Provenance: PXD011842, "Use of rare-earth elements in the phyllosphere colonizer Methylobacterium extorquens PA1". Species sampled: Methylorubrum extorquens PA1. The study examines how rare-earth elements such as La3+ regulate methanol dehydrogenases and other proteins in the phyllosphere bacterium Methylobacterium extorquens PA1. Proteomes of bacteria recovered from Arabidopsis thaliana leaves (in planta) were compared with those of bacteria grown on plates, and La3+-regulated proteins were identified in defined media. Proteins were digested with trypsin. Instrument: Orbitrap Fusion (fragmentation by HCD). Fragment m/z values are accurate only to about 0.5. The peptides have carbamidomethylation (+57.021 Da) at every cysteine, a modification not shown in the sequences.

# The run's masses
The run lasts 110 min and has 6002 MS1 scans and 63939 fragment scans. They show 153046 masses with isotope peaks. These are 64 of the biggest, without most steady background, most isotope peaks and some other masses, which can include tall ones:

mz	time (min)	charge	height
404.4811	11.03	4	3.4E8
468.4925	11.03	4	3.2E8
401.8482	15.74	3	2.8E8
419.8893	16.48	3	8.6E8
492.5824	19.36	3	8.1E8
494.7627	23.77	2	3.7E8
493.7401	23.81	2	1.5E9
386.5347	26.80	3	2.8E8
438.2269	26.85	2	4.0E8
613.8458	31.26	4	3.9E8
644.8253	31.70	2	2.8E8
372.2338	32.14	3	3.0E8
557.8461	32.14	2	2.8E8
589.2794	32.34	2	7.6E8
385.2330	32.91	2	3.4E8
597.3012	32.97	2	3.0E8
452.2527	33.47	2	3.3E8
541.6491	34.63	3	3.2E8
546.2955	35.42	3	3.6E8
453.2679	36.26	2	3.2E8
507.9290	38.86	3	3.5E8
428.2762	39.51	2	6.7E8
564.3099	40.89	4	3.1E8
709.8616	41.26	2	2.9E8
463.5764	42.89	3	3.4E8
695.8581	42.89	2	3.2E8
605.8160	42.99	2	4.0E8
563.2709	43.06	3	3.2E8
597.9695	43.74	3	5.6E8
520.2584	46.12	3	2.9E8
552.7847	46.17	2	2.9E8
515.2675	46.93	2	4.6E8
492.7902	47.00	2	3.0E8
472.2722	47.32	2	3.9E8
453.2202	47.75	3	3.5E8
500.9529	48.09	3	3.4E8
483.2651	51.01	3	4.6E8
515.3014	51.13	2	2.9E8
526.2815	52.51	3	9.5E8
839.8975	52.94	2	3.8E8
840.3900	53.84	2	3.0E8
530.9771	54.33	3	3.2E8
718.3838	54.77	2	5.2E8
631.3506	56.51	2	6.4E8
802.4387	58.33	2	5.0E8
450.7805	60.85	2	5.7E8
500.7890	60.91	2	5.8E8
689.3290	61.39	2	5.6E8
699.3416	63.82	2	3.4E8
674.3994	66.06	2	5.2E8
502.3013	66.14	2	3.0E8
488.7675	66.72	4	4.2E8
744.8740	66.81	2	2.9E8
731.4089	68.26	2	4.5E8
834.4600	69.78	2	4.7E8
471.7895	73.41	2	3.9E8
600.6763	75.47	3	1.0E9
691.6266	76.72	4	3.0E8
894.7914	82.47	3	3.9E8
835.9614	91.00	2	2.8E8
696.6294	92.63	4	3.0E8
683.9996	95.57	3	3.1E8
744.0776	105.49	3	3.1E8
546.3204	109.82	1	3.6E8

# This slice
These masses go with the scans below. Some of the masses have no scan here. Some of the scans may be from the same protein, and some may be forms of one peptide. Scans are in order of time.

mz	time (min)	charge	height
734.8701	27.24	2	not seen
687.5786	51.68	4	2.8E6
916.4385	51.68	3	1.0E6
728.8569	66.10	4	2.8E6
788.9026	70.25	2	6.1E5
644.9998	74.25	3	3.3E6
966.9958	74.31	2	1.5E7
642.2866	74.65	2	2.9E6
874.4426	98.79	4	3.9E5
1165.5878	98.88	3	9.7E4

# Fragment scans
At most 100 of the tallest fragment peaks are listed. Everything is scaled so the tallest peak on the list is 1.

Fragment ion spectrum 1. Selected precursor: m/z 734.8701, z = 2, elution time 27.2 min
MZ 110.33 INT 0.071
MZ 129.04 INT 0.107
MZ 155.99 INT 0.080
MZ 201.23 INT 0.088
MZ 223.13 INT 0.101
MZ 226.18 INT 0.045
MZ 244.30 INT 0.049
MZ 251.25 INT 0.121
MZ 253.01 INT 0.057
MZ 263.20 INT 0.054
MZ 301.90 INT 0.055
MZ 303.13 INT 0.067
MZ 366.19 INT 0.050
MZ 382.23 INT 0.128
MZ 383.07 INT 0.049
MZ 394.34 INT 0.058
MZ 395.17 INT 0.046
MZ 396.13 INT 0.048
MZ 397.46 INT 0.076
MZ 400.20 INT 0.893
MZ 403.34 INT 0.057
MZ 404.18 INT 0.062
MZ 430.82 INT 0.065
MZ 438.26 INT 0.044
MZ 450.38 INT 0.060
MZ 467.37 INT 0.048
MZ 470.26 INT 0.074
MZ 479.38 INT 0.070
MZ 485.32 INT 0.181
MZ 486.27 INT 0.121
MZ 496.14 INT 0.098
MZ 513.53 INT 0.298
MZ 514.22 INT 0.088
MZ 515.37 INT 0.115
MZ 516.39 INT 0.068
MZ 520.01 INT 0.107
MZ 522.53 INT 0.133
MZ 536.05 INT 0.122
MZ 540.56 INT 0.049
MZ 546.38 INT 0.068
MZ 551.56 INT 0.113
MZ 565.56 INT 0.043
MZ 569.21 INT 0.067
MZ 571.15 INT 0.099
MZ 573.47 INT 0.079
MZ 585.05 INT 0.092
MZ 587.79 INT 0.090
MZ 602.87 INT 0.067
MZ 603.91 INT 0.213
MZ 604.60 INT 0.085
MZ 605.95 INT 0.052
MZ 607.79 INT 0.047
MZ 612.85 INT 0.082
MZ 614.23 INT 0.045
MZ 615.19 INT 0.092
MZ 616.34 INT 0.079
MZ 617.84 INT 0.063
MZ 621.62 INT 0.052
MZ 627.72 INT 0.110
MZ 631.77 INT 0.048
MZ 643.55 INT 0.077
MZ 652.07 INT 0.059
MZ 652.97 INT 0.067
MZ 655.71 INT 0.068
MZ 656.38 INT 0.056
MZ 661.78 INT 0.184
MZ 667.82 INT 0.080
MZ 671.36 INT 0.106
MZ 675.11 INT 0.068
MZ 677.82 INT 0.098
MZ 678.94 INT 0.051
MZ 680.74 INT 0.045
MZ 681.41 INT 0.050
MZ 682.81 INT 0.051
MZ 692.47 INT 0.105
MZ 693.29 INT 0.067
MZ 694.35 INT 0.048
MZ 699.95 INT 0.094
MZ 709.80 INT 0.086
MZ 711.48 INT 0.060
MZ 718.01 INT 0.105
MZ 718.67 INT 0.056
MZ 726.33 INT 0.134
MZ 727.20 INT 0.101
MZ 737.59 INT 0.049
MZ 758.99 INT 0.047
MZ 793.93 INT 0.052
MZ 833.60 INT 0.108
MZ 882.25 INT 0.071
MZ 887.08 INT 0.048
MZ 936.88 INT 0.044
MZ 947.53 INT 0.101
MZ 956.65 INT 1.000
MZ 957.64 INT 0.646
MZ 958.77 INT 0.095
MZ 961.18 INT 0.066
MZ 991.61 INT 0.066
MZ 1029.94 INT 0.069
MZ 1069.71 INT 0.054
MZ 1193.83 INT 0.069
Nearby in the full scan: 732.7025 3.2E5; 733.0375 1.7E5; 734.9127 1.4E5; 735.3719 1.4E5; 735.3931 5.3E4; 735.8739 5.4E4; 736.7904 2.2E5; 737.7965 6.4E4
Ions assigned:
mz,ion
573.47,y5
956.65,y9
1069.71,y10
603.91,y11++
661.78,y12++
263.20,b2
400.20,b3
513.53,b4
681.41,b6
520.01,b10++
382.23,b3-H2O
485.32,a4 or y4-NH3
726.33,parent-H2O++
110.33,imm. H
957.64,y9 M+1
ID: FDHLPASQAAQQR
Match probability: 0.99

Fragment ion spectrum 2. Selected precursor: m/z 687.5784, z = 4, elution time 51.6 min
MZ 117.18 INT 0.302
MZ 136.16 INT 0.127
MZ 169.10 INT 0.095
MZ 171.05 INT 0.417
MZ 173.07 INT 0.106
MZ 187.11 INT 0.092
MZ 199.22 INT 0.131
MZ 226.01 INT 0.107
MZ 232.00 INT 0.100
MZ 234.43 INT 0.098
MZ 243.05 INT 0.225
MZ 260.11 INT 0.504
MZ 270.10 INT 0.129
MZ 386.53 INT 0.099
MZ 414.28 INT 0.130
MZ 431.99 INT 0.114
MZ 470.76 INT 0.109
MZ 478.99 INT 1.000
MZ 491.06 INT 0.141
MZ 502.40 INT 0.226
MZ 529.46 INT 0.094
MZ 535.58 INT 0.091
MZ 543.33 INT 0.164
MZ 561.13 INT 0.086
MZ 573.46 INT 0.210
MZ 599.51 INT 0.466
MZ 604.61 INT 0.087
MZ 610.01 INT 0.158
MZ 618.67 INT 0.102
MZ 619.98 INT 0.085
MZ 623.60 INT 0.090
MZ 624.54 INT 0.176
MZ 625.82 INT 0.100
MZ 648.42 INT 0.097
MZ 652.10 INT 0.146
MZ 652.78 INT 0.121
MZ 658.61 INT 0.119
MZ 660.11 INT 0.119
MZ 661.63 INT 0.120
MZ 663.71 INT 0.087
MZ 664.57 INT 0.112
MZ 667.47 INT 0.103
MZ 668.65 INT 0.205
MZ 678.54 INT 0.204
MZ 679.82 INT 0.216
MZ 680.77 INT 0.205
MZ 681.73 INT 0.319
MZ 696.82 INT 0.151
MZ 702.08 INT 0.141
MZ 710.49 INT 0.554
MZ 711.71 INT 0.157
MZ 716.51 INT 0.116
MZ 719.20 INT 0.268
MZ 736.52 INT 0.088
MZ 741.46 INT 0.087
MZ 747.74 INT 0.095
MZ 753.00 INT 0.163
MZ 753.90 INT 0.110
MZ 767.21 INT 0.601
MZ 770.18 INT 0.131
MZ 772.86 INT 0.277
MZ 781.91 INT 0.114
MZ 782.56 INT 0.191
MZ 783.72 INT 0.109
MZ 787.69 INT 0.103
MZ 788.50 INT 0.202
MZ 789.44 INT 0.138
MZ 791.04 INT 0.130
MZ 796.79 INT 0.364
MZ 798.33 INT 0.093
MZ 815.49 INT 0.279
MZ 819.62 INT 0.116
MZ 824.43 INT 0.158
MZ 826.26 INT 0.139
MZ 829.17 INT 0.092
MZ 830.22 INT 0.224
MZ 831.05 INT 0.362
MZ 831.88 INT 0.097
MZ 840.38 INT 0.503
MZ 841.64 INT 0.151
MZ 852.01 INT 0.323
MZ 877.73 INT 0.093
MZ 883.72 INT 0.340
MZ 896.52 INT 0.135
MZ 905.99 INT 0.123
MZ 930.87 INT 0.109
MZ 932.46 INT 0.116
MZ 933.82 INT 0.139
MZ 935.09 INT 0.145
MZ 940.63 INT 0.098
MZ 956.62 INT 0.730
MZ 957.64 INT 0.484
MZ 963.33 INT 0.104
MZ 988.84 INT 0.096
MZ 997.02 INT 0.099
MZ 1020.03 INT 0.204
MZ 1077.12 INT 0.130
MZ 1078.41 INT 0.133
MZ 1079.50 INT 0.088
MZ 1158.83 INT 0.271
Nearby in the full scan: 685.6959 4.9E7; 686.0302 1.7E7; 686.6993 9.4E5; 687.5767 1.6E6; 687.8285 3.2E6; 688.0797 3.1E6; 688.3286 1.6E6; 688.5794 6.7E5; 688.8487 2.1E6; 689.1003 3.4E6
Compared with scan 1, this peptide measures about 1278.56 Da heavier. Recurring here: scan 1's y5, y9 and y12++.
Ions assigned:
mz,ion
502.40,y4
573.46,y5
788.50,y7
956.62,y9
478.99,y9++
535.58,y10++
661.63,y12++
963.33,y17++
1077.12,y19++
1158.83,y20++
796.79,y21+++
883.72,y23+++
260.11,b2
710.49,b6
831.05,b14-H2O++
414.28,b4-H2O or y3-NH3
896.52,b15++ or y16-H2O++
136.16,imm. Y
957.64,y9 M+1
ID: VCTAYDIDGQRFDHLPASQAAQQR
Match probability: 0.99

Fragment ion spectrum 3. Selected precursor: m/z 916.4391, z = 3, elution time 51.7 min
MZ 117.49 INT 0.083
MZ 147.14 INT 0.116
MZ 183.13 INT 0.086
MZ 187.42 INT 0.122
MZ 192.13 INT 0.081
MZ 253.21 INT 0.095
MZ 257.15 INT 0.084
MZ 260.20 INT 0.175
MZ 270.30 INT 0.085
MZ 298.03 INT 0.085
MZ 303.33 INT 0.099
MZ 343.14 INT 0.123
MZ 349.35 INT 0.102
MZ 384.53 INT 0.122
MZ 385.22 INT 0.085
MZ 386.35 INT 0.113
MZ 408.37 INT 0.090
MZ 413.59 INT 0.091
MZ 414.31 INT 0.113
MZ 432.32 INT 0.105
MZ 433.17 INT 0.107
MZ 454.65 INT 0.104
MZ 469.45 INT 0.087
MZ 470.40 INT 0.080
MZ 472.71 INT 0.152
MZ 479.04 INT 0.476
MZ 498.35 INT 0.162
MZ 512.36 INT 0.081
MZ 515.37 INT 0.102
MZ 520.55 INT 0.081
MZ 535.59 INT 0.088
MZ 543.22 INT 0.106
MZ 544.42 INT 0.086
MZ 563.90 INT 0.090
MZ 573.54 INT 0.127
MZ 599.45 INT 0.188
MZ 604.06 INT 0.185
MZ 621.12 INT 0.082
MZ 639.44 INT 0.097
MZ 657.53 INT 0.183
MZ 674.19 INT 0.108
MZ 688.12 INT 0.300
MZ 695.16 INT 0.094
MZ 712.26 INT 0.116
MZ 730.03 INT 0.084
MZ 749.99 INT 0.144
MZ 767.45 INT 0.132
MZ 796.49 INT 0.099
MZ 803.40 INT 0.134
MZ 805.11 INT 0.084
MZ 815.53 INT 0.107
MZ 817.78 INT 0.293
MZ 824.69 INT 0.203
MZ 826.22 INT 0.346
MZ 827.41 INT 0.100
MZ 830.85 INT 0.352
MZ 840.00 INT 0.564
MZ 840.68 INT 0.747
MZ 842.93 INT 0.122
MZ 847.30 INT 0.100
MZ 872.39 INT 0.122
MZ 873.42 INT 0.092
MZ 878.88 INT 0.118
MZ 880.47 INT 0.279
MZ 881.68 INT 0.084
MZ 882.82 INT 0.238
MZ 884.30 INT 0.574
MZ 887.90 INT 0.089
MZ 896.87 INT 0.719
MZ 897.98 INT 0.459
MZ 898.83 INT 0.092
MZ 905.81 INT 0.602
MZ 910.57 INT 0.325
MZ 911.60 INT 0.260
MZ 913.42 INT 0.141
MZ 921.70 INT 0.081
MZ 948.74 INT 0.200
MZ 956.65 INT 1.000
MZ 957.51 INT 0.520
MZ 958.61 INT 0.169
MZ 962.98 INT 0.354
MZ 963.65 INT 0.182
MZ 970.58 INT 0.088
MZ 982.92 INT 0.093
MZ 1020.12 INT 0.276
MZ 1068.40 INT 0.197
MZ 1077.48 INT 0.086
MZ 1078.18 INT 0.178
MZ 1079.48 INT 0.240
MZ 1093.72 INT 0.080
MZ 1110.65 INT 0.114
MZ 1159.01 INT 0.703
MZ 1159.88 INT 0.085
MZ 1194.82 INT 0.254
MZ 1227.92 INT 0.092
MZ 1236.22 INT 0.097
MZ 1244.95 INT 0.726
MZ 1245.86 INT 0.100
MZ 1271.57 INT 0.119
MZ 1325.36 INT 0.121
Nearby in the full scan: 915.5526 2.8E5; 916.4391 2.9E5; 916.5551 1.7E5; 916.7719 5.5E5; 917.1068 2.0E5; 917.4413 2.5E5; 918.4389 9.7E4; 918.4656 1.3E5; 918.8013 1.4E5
The same neutral mass as scan 2, at another charge and at about the same time. The peaks in common include scan 2's b2, y9, y9++ and y17++.
Ions assigned:
mz,ion
303.33,y2
956.65,y9
479.04,y9++
905.81,y16++
962.98,y17++
1244.95,y22++
260.20,b2
432.32,b4
840.00,b14++
896.87,b15++
343.14,b3-H2O
604.06,y11++ or y16+++
1159.01,b21++ or y20++
910.57,parent-H2O+++
957.51,y9 M+1
ID: VCTAYDIDGQRFDHLPASQAAQQR
Match probability: 0.90

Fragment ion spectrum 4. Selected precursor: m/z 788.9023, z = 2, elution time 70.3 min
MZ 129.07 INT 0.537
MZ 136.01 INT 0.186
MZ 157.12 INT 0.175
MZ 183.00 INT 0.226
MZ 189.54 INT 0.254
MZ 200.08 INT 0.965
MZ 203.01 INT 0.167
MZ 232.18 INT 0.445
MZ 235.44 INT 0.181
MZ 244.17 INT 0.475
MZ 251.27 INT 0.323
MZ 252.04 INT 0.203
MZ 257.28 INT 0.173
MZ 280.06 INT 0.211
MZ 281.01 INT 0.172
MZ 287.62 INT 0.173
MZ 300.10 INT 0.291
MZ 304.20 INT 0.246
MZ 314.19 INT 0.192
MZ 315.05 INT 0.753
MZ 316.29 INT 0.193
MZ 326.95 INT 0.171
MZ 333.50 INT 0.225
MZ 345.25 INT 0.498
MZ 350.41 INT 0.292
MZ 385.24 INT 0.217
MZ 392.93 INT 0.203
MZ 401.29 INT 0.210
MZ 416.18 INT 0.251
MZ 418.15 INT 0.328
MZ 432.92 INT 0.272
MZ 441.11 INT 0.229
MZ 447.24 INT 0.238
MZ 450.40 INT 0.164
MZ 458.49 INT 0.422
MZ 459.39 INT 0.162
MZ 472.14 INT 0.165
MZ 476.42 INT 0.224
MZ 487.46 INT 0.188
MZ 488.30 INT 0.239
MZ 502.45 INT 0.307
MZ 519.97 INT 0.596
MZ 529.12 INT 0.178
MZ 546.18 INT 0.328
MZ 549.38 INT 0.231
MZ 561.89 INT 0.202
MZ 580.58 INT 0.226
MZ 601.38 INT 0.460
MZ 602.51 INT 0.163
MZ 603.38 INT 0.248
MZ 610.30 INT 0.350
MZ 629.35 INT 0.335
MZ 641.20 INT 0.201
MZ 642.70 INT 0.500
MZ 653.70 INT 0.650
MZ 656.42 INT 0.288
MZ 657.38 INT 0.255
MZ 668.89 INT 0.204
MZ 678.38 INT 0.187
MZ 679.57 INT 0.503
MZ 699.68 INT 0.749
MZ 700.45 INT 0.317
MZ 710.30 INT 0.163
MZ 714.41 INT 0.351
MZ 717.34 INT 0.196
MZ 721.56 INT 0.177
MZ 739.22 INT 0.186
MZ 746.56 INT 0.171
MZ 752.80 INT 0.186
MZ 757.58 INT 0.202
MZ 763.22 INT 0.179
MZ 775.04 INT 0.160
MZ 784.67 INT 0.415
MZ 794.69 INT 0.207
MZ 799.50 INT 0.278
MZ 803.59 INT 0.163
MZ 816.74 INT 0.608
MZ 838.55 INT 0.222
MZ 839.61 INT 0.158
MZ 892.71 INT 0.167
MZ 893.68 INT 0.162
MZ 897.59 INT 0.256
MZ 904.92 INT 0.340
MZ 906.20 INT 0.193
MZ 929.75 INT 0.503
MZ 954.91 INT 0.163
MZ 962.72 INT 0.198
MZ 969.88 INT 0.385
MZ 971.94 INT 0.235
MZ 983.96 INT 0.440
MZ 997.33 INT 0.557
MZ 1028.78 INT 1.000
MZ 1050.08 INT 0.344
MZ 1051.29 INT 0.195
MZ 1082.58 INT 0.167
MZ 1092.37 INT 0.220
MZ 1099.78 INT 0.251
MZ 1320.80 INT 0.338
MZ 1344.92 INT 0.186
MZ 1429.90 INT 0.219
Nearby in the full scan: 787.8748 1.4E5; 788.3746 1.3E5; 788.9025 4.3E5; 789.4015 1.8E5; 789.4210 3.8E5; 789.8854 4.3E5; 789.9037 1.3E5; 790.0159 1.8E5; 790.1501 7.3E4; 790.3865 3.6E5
Ions assigned:
mz,ion
232.18,y2
345.25,y3
458.49,y4
642.70,y6
699.68,y7
350.41,y7++
929.75,y9
1028.78,y10
1099.78,y11
200.08,b2
315.05,b3
549.38,b5
450.40,a4
459.39,y4 M+1
ID: AQDYAVDDGALLIGR
Match probability: 0.99

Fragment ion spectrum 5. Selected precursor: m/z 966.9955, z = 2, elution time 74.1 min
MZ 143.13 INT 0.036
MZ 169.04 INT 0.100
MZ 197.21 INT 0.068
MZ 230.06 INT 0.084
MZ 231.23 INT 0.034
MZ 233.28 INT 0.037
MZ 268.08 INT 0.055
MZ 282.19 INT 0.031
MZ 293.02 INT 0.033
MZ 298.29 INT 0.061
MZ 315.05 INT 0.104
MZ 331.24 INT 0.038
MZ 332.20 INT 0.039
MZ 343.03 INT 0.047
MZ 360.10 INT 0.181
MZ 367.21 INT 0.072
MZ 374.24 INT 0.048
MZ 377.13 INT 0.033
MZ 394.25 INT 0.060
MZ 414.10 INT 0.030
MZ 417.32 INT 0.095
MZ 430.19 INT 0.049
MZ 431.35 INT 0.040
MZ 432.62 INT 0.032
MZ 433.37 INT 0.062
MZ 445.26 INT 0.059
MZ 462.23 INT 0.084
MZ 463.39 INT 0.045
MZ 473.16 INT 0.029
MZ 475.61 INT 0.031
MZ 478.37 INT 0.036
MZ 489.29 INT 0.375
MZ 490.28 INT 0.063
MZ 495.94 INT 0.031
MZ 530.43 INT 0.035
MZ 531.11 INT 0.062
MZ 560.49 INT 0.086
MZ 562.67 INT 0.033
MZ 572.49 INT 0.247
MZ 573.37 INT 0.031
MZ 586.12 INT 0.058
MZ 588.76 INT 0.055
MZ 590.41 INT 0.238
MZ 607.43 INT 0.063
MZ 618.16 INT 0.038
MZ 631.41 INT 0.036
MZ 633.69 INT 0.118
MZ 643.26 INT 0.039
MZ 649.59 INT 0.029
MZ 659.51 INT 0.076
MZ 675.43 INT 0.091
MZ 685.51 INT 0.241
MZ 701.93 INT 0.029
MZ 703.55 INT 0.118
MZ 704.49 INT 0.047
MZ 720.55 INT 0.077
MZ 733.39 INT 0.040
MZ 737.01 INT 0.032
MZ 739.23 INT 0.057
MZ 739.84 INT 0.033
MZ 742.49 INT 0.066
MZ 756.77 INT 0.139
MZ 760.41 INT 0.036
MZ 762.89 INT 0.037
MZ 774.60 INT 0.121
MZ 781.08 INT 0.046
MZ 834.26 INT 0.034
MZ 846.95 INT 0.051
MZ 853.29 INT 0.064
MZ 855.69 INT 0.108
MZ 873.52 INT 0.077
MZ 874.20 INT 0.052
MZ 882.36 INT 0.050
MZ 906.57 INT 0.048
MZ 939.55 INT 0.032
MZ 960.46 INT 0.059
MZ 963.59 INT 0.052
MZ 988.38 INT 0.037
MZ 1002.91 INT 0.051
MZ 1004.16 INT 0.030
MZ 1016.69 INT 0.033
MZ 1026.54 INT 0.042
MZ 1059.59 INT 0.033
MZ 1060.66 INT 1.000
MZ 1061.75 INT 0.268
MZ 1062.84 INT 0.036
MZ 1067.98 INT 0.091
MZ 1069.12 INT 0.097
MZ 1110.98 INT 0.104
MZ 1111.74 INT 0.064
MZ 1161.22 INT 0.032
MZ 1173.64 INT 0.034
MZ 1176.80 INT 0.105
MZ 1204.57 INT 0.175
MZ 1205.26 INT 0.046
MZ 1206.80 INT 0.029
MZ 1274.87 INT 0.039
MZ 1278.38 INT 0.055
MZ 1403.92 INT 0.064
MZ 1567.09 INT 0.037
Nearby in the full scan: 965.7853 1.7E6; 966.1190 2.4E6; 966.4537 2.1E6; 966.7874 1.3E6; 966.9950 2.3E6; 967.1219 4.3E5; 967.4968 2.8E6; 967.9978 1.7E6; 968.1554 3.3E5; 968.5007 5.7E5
Ions assigned:
mz,ion
374.24,y4
633.69,y7
720.55,y8
906.57,y9
963.59,y10
1060.66,y11
1173.64,y12
1274.87,y13
1403.92,y14
367.21,b4
530.43,b5
659.51,b6
760.41,b7
873.52,b8
703.55,y8-NH3
742.49,b7-H2O
855.69,b8-H2O
631.41,a6
704.49,y8-NH3 M+1
1061.75,y11 M+1
ID: AVPVYETIPGWSGTTAGAR
Match probability: 0.99

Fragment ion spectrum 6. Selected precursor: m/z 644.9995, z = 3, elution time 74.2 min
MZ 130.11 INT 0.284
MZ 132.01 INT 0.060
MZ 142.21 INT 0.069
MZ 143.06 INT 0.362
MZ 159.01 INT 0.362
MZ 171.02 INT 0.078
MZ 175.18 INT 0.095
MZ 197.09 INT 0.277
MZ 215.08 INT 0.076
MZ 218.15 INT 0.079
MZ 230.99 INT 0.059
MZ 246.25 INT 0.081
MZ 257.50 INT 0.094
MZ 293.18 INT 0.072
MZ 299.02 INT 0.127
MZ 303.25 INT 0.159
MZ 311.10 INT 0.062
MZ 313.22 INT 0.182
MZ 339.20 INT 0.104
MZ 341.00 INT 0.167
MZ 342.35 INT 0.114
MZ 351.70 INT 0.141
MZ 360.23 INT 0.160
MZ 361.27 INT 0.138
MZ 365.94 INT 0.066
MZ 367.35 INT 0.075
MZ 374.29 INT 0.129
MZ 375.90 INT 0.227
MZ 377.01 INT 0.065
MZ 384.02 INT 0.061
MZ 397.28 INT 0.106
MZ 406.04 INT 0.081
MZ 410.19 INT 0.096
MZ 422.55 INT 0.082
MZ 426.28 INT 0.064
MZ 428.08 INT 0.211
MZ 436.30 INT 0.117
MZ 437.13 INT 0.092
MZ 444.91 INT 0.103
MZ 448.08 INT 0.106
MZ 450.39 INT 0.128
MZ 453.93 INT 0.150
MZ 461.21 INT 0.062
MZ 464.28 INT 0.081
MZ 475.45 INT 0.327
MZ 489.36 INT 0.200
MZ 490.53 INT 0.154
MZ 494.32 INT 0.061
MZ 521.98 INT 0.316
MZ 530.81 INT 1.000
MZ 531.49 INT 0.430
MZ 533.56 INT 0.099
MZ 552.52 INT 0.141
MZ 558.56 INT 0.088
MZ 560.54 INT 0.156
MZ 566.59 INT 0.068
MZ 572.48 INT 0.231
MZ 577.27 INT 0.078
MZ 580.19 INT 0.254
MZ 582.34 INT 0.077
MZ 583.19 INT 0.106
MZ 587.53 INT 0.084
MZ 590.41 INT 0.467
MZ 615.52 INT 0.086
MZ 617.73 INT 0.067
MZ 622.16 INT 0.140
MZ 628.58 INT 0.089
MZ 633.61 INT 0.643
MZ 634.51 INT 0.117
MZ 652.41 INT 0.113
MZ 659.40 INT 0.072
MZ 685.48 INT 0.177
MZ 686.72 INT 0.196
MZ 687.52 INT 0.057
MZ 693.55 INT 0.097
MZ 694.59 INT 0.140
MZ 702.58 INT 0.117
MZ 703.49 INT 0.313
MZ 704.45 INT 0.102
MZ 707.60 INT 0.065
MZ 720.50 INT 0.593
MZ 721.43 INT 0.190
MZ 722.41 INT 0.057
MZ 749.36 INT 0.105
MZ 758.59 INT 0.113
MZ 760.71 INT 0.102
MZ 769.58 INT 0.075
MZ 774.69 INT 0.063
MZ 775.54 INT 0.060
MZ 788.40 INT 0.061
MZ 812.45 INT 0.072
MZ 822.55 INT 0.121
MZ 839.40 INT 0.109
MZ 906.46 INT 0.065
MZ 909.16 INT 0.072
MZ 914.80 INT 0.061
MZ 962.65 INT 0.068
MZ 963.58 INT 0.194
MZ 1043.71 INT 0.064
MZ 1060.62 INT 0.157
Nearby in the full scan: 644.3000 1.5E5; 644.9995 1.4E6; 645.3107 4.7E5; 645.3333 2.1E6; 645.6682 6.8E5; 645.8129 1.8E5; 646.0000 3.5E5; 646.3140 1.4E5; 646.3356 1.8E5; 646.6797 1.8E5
Same neutral mass as scan 5, in a different charge state and at about the same time. Shared peaks include scan 5's b4, b6, y4, y7, y8, y9, y10 and y11.
Ions assigned:
mz,ion
175.18,y1
246.25,y2
303.25,y3
374.29,y4
475.45,y5
633.61,y7
720.50,y8
906.46,y9
453.93,y9++
963.58,y10
1060.62,y11
530.81,y11++
587.53,y12++
702.58,y14++
367.35,b4
659.40,b6
703.49,y8-NH3
521.98,y11-H2O++
159.01,imm. W
634.51,y7 M+1
704.45,y8-NH3 M+1
721.43,y8 M+1
ID: AVPVYETIPGWSGTTAGAR
Match probability: 0.99

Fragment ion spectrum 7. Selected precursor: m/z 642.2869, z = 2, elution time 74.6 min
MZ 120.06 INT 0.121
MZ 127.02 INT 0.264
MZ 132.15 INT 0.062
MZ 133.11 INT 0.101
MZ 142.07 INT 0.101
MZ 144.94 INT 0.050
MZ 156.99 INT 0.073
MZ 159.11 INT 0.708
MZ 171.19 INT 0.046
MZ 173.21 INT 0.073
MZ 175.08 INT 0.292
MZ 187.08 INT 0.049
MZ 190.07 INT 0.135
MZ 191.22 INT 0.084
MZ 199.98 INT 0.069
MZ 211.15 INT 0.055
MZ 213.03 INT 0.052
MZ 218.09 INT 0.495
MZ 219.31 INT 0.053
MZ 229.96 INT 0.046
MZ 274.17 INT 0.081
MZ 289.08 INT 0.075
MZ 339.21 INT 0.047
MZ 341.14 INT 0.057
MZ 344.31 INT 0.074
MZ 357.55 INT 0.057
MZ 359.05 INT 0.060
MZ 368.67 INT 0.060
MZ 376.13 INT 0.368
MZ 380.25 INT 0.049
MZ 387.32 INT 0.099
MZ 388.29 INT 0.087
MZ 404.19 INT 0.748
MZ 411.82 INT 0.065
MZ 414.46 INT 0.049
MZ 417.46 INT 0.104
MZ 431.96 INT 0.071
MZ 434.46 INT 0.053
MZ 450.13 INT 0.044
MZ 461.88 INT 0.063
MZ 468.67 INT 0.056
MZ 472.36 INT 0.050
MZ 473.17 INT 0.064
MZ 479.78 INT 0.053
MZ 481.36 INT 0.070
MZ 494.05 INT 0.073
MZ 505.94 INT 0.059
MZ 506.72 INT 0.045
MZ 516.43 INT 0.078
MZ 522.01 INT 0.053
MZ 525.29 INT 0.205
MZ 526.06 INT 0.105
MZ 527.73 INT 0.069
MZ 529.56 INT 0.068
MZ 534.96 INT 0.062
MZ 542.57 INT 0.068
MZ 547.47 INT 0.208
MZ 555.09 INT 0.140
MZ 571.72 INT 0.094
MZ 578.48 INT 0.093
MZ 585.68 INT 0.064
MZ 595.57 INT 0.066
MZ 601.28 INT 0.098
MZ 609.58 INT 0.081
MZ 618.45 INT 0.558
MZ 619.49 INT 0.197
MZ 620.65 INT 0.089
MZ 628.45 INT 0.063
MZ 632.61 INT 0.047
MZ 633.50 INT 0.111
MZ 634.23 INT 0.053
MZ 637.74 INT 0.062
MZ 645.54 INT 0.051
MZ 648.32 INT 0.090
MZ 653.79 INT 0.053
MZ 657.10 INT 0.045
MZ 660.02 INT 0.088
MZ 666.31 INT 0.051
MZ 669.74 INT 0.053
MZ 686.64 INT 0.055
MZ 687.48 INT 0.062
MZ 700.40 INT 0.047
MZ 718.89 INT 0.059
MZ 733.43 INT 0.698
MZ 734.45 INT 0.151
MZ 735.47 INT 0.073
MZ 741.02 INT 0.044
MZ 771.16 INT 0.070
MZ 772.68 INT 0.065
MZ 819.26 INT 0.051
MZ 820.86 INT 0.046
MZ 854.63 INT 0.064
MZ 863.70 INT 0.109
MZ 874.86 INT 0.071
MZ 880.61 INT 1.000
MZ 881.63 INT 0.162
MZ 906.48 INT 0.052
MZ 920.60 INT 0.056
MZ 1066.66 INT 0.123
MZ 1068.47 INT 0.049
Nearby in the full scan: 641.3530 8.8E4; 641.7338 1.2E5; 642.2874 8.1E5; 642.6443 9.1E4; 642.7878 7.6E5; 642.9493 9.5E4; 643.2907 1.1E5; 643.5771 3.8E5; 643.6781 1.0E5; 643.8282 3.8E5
Ions assigned:
mz,ion
175.08,y1
274.17,y2
387.32,y3
547.47,y4
618.45,y5
733.43,y6
880.61,y7
1066.66,y8
218.09,b2
404.19,b3
666.31,b5
601.28,y5-NH3
648.32,b5-H2O
133.11,a1
190.07,a2
376.13,a3
633.50,parent-H2O++
120.06,imm. F
159.11,imm. W
619.49,y5 M+1
734.45,y6 M+1
881.63,y7 M+1
ID: CGWFDACLVR
Match probability: 0.99

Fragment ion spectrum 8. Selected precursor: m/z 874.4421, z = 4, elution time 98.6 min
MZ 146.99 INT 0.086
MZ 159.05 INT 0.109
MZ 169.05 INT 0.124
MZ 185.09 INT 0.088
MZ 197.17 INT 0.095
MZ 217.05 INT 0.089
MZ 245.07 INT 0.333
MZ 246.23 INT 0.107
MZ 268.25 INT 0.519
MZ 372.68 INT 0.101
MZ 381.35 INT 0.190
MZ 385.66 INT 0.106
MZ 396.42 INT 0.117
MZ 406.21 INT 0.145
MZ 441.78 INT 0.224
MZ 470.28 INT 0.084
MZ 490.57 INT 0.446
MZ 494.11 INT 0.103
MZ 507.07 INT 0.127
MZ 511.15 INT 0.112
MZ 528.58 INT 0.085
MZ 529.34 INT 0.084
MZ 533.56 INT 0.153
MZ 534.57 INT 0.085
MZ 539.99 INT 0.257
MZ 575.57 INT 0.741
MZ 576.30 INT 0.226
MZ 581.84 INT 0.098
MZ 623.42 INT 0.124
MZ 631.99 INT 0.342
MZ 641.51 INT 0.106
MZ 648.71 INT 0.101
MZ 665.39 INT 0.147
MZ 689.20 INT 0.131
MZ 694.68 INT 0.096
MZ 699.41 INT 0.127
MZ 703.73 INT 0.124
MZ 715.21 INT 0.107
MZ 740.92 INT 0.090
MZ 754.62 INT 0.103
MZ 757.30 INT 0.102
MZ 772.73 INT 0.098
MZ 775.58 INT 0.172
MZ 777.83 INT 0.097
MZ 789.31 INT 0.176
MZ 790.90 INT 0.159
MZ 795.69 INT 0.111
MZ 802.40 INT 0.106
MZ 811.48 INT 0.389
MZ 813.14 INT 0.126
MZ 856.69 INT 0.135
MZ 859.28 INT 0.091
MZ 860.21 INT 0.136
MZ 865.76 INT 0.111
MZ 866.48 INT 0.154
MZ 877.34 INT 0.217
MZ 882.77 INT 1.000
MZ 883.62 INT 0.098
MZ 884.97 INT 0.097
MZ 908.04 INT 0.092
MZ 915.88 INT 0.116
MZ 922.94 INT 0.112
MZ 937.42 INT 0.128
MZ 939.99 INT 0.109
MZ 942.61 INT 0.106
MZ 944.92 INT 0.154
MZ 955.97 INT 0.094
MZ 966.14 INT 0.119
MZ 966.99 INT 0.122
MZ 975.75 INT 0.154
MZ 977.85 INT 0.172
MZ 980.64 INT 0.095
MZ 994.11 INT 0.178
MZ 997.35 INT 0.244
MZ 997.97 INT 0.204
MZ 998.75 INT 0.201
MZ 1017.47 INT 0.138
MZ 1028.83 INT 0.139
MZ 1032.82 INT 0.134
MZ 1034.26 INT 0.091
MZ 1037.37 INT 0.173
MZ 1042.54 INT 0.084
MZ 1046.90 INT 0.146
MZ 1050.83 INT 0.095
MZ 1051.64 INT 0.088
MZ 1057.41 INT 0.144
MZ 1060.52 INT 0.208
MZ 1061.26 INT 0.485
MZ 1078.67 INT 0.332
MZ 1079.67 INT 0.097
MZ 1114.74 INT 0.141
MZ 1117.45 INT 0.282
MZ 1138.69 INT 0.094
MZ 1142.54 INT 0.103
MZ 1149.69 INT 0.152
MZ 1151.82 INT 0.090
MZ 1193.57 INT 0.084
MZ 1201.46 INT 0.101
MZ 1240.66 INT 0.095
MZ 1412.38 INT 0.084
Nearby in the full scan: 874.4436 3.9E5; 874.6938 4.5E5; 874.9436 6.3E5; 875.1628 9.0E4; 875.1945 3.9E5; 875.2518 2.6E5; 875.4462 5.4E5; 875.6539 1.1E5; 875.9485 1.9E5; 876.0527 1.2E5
Ions assigned:
mz,ion
507.07,y4
922.94,y15++
641.51,b5
754.62,b6
811.48,b7
882.77,b8
441.78,b8++
490.57,b9++
1078.67,b10
539.99,b10++
1149.69,b11
575.57,b11++
631.99,b12++
245.07,y2-H2O
381.35,b3-H2O
623.42,b5-H2O
1060.52,y18++ or b10-H2O
883.62,b8 M+1
1079.67,b10 M+1
ID: RIEELIGAPVALLSTSPERDDTILM[+15.9949]HNPFED
Match probability: 0.98

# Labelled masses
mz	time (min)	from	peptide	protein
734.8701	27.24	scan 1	FDHLPASQAAQQR	purA
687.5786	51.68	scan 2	VCTAYDIDGQRFDHLPASQAAQQR	purA
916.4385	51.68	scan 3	VCTAYDIDGQRFDHLPASQAAQQR	purA
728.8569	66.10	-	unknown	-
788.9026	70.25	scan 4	AQDYAVDDGALLIGR	Gfo/Idh/MocA family oxidoreductase (A0AAX3WBA4)
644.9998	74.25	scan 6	AVPVYETIPGWSGTTAGAR	purA
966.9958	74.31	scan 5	AVPVYETIPGWSGTTAGAR	purA
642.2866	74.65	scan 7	CGWFDACLVR	purA
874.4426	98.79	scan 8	RIEELIGAPVALLSTSPERDDTILM[+15.9949]HNPFED	purA
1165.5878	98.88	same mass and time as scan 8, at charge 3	RIEELIGAPVALLSTSPERDDTILM[+15.9949]HNPFED	purA

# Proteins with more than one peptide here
- Scans 1, 2, 3, 5, 6, 7 and 8: 5 peptides of Adenylosuccinate synthetase (purA, B7L289, Methylorubrum extorquens). These scans cover residues 307-316, 343-385 and 400-430 of its 430 residues.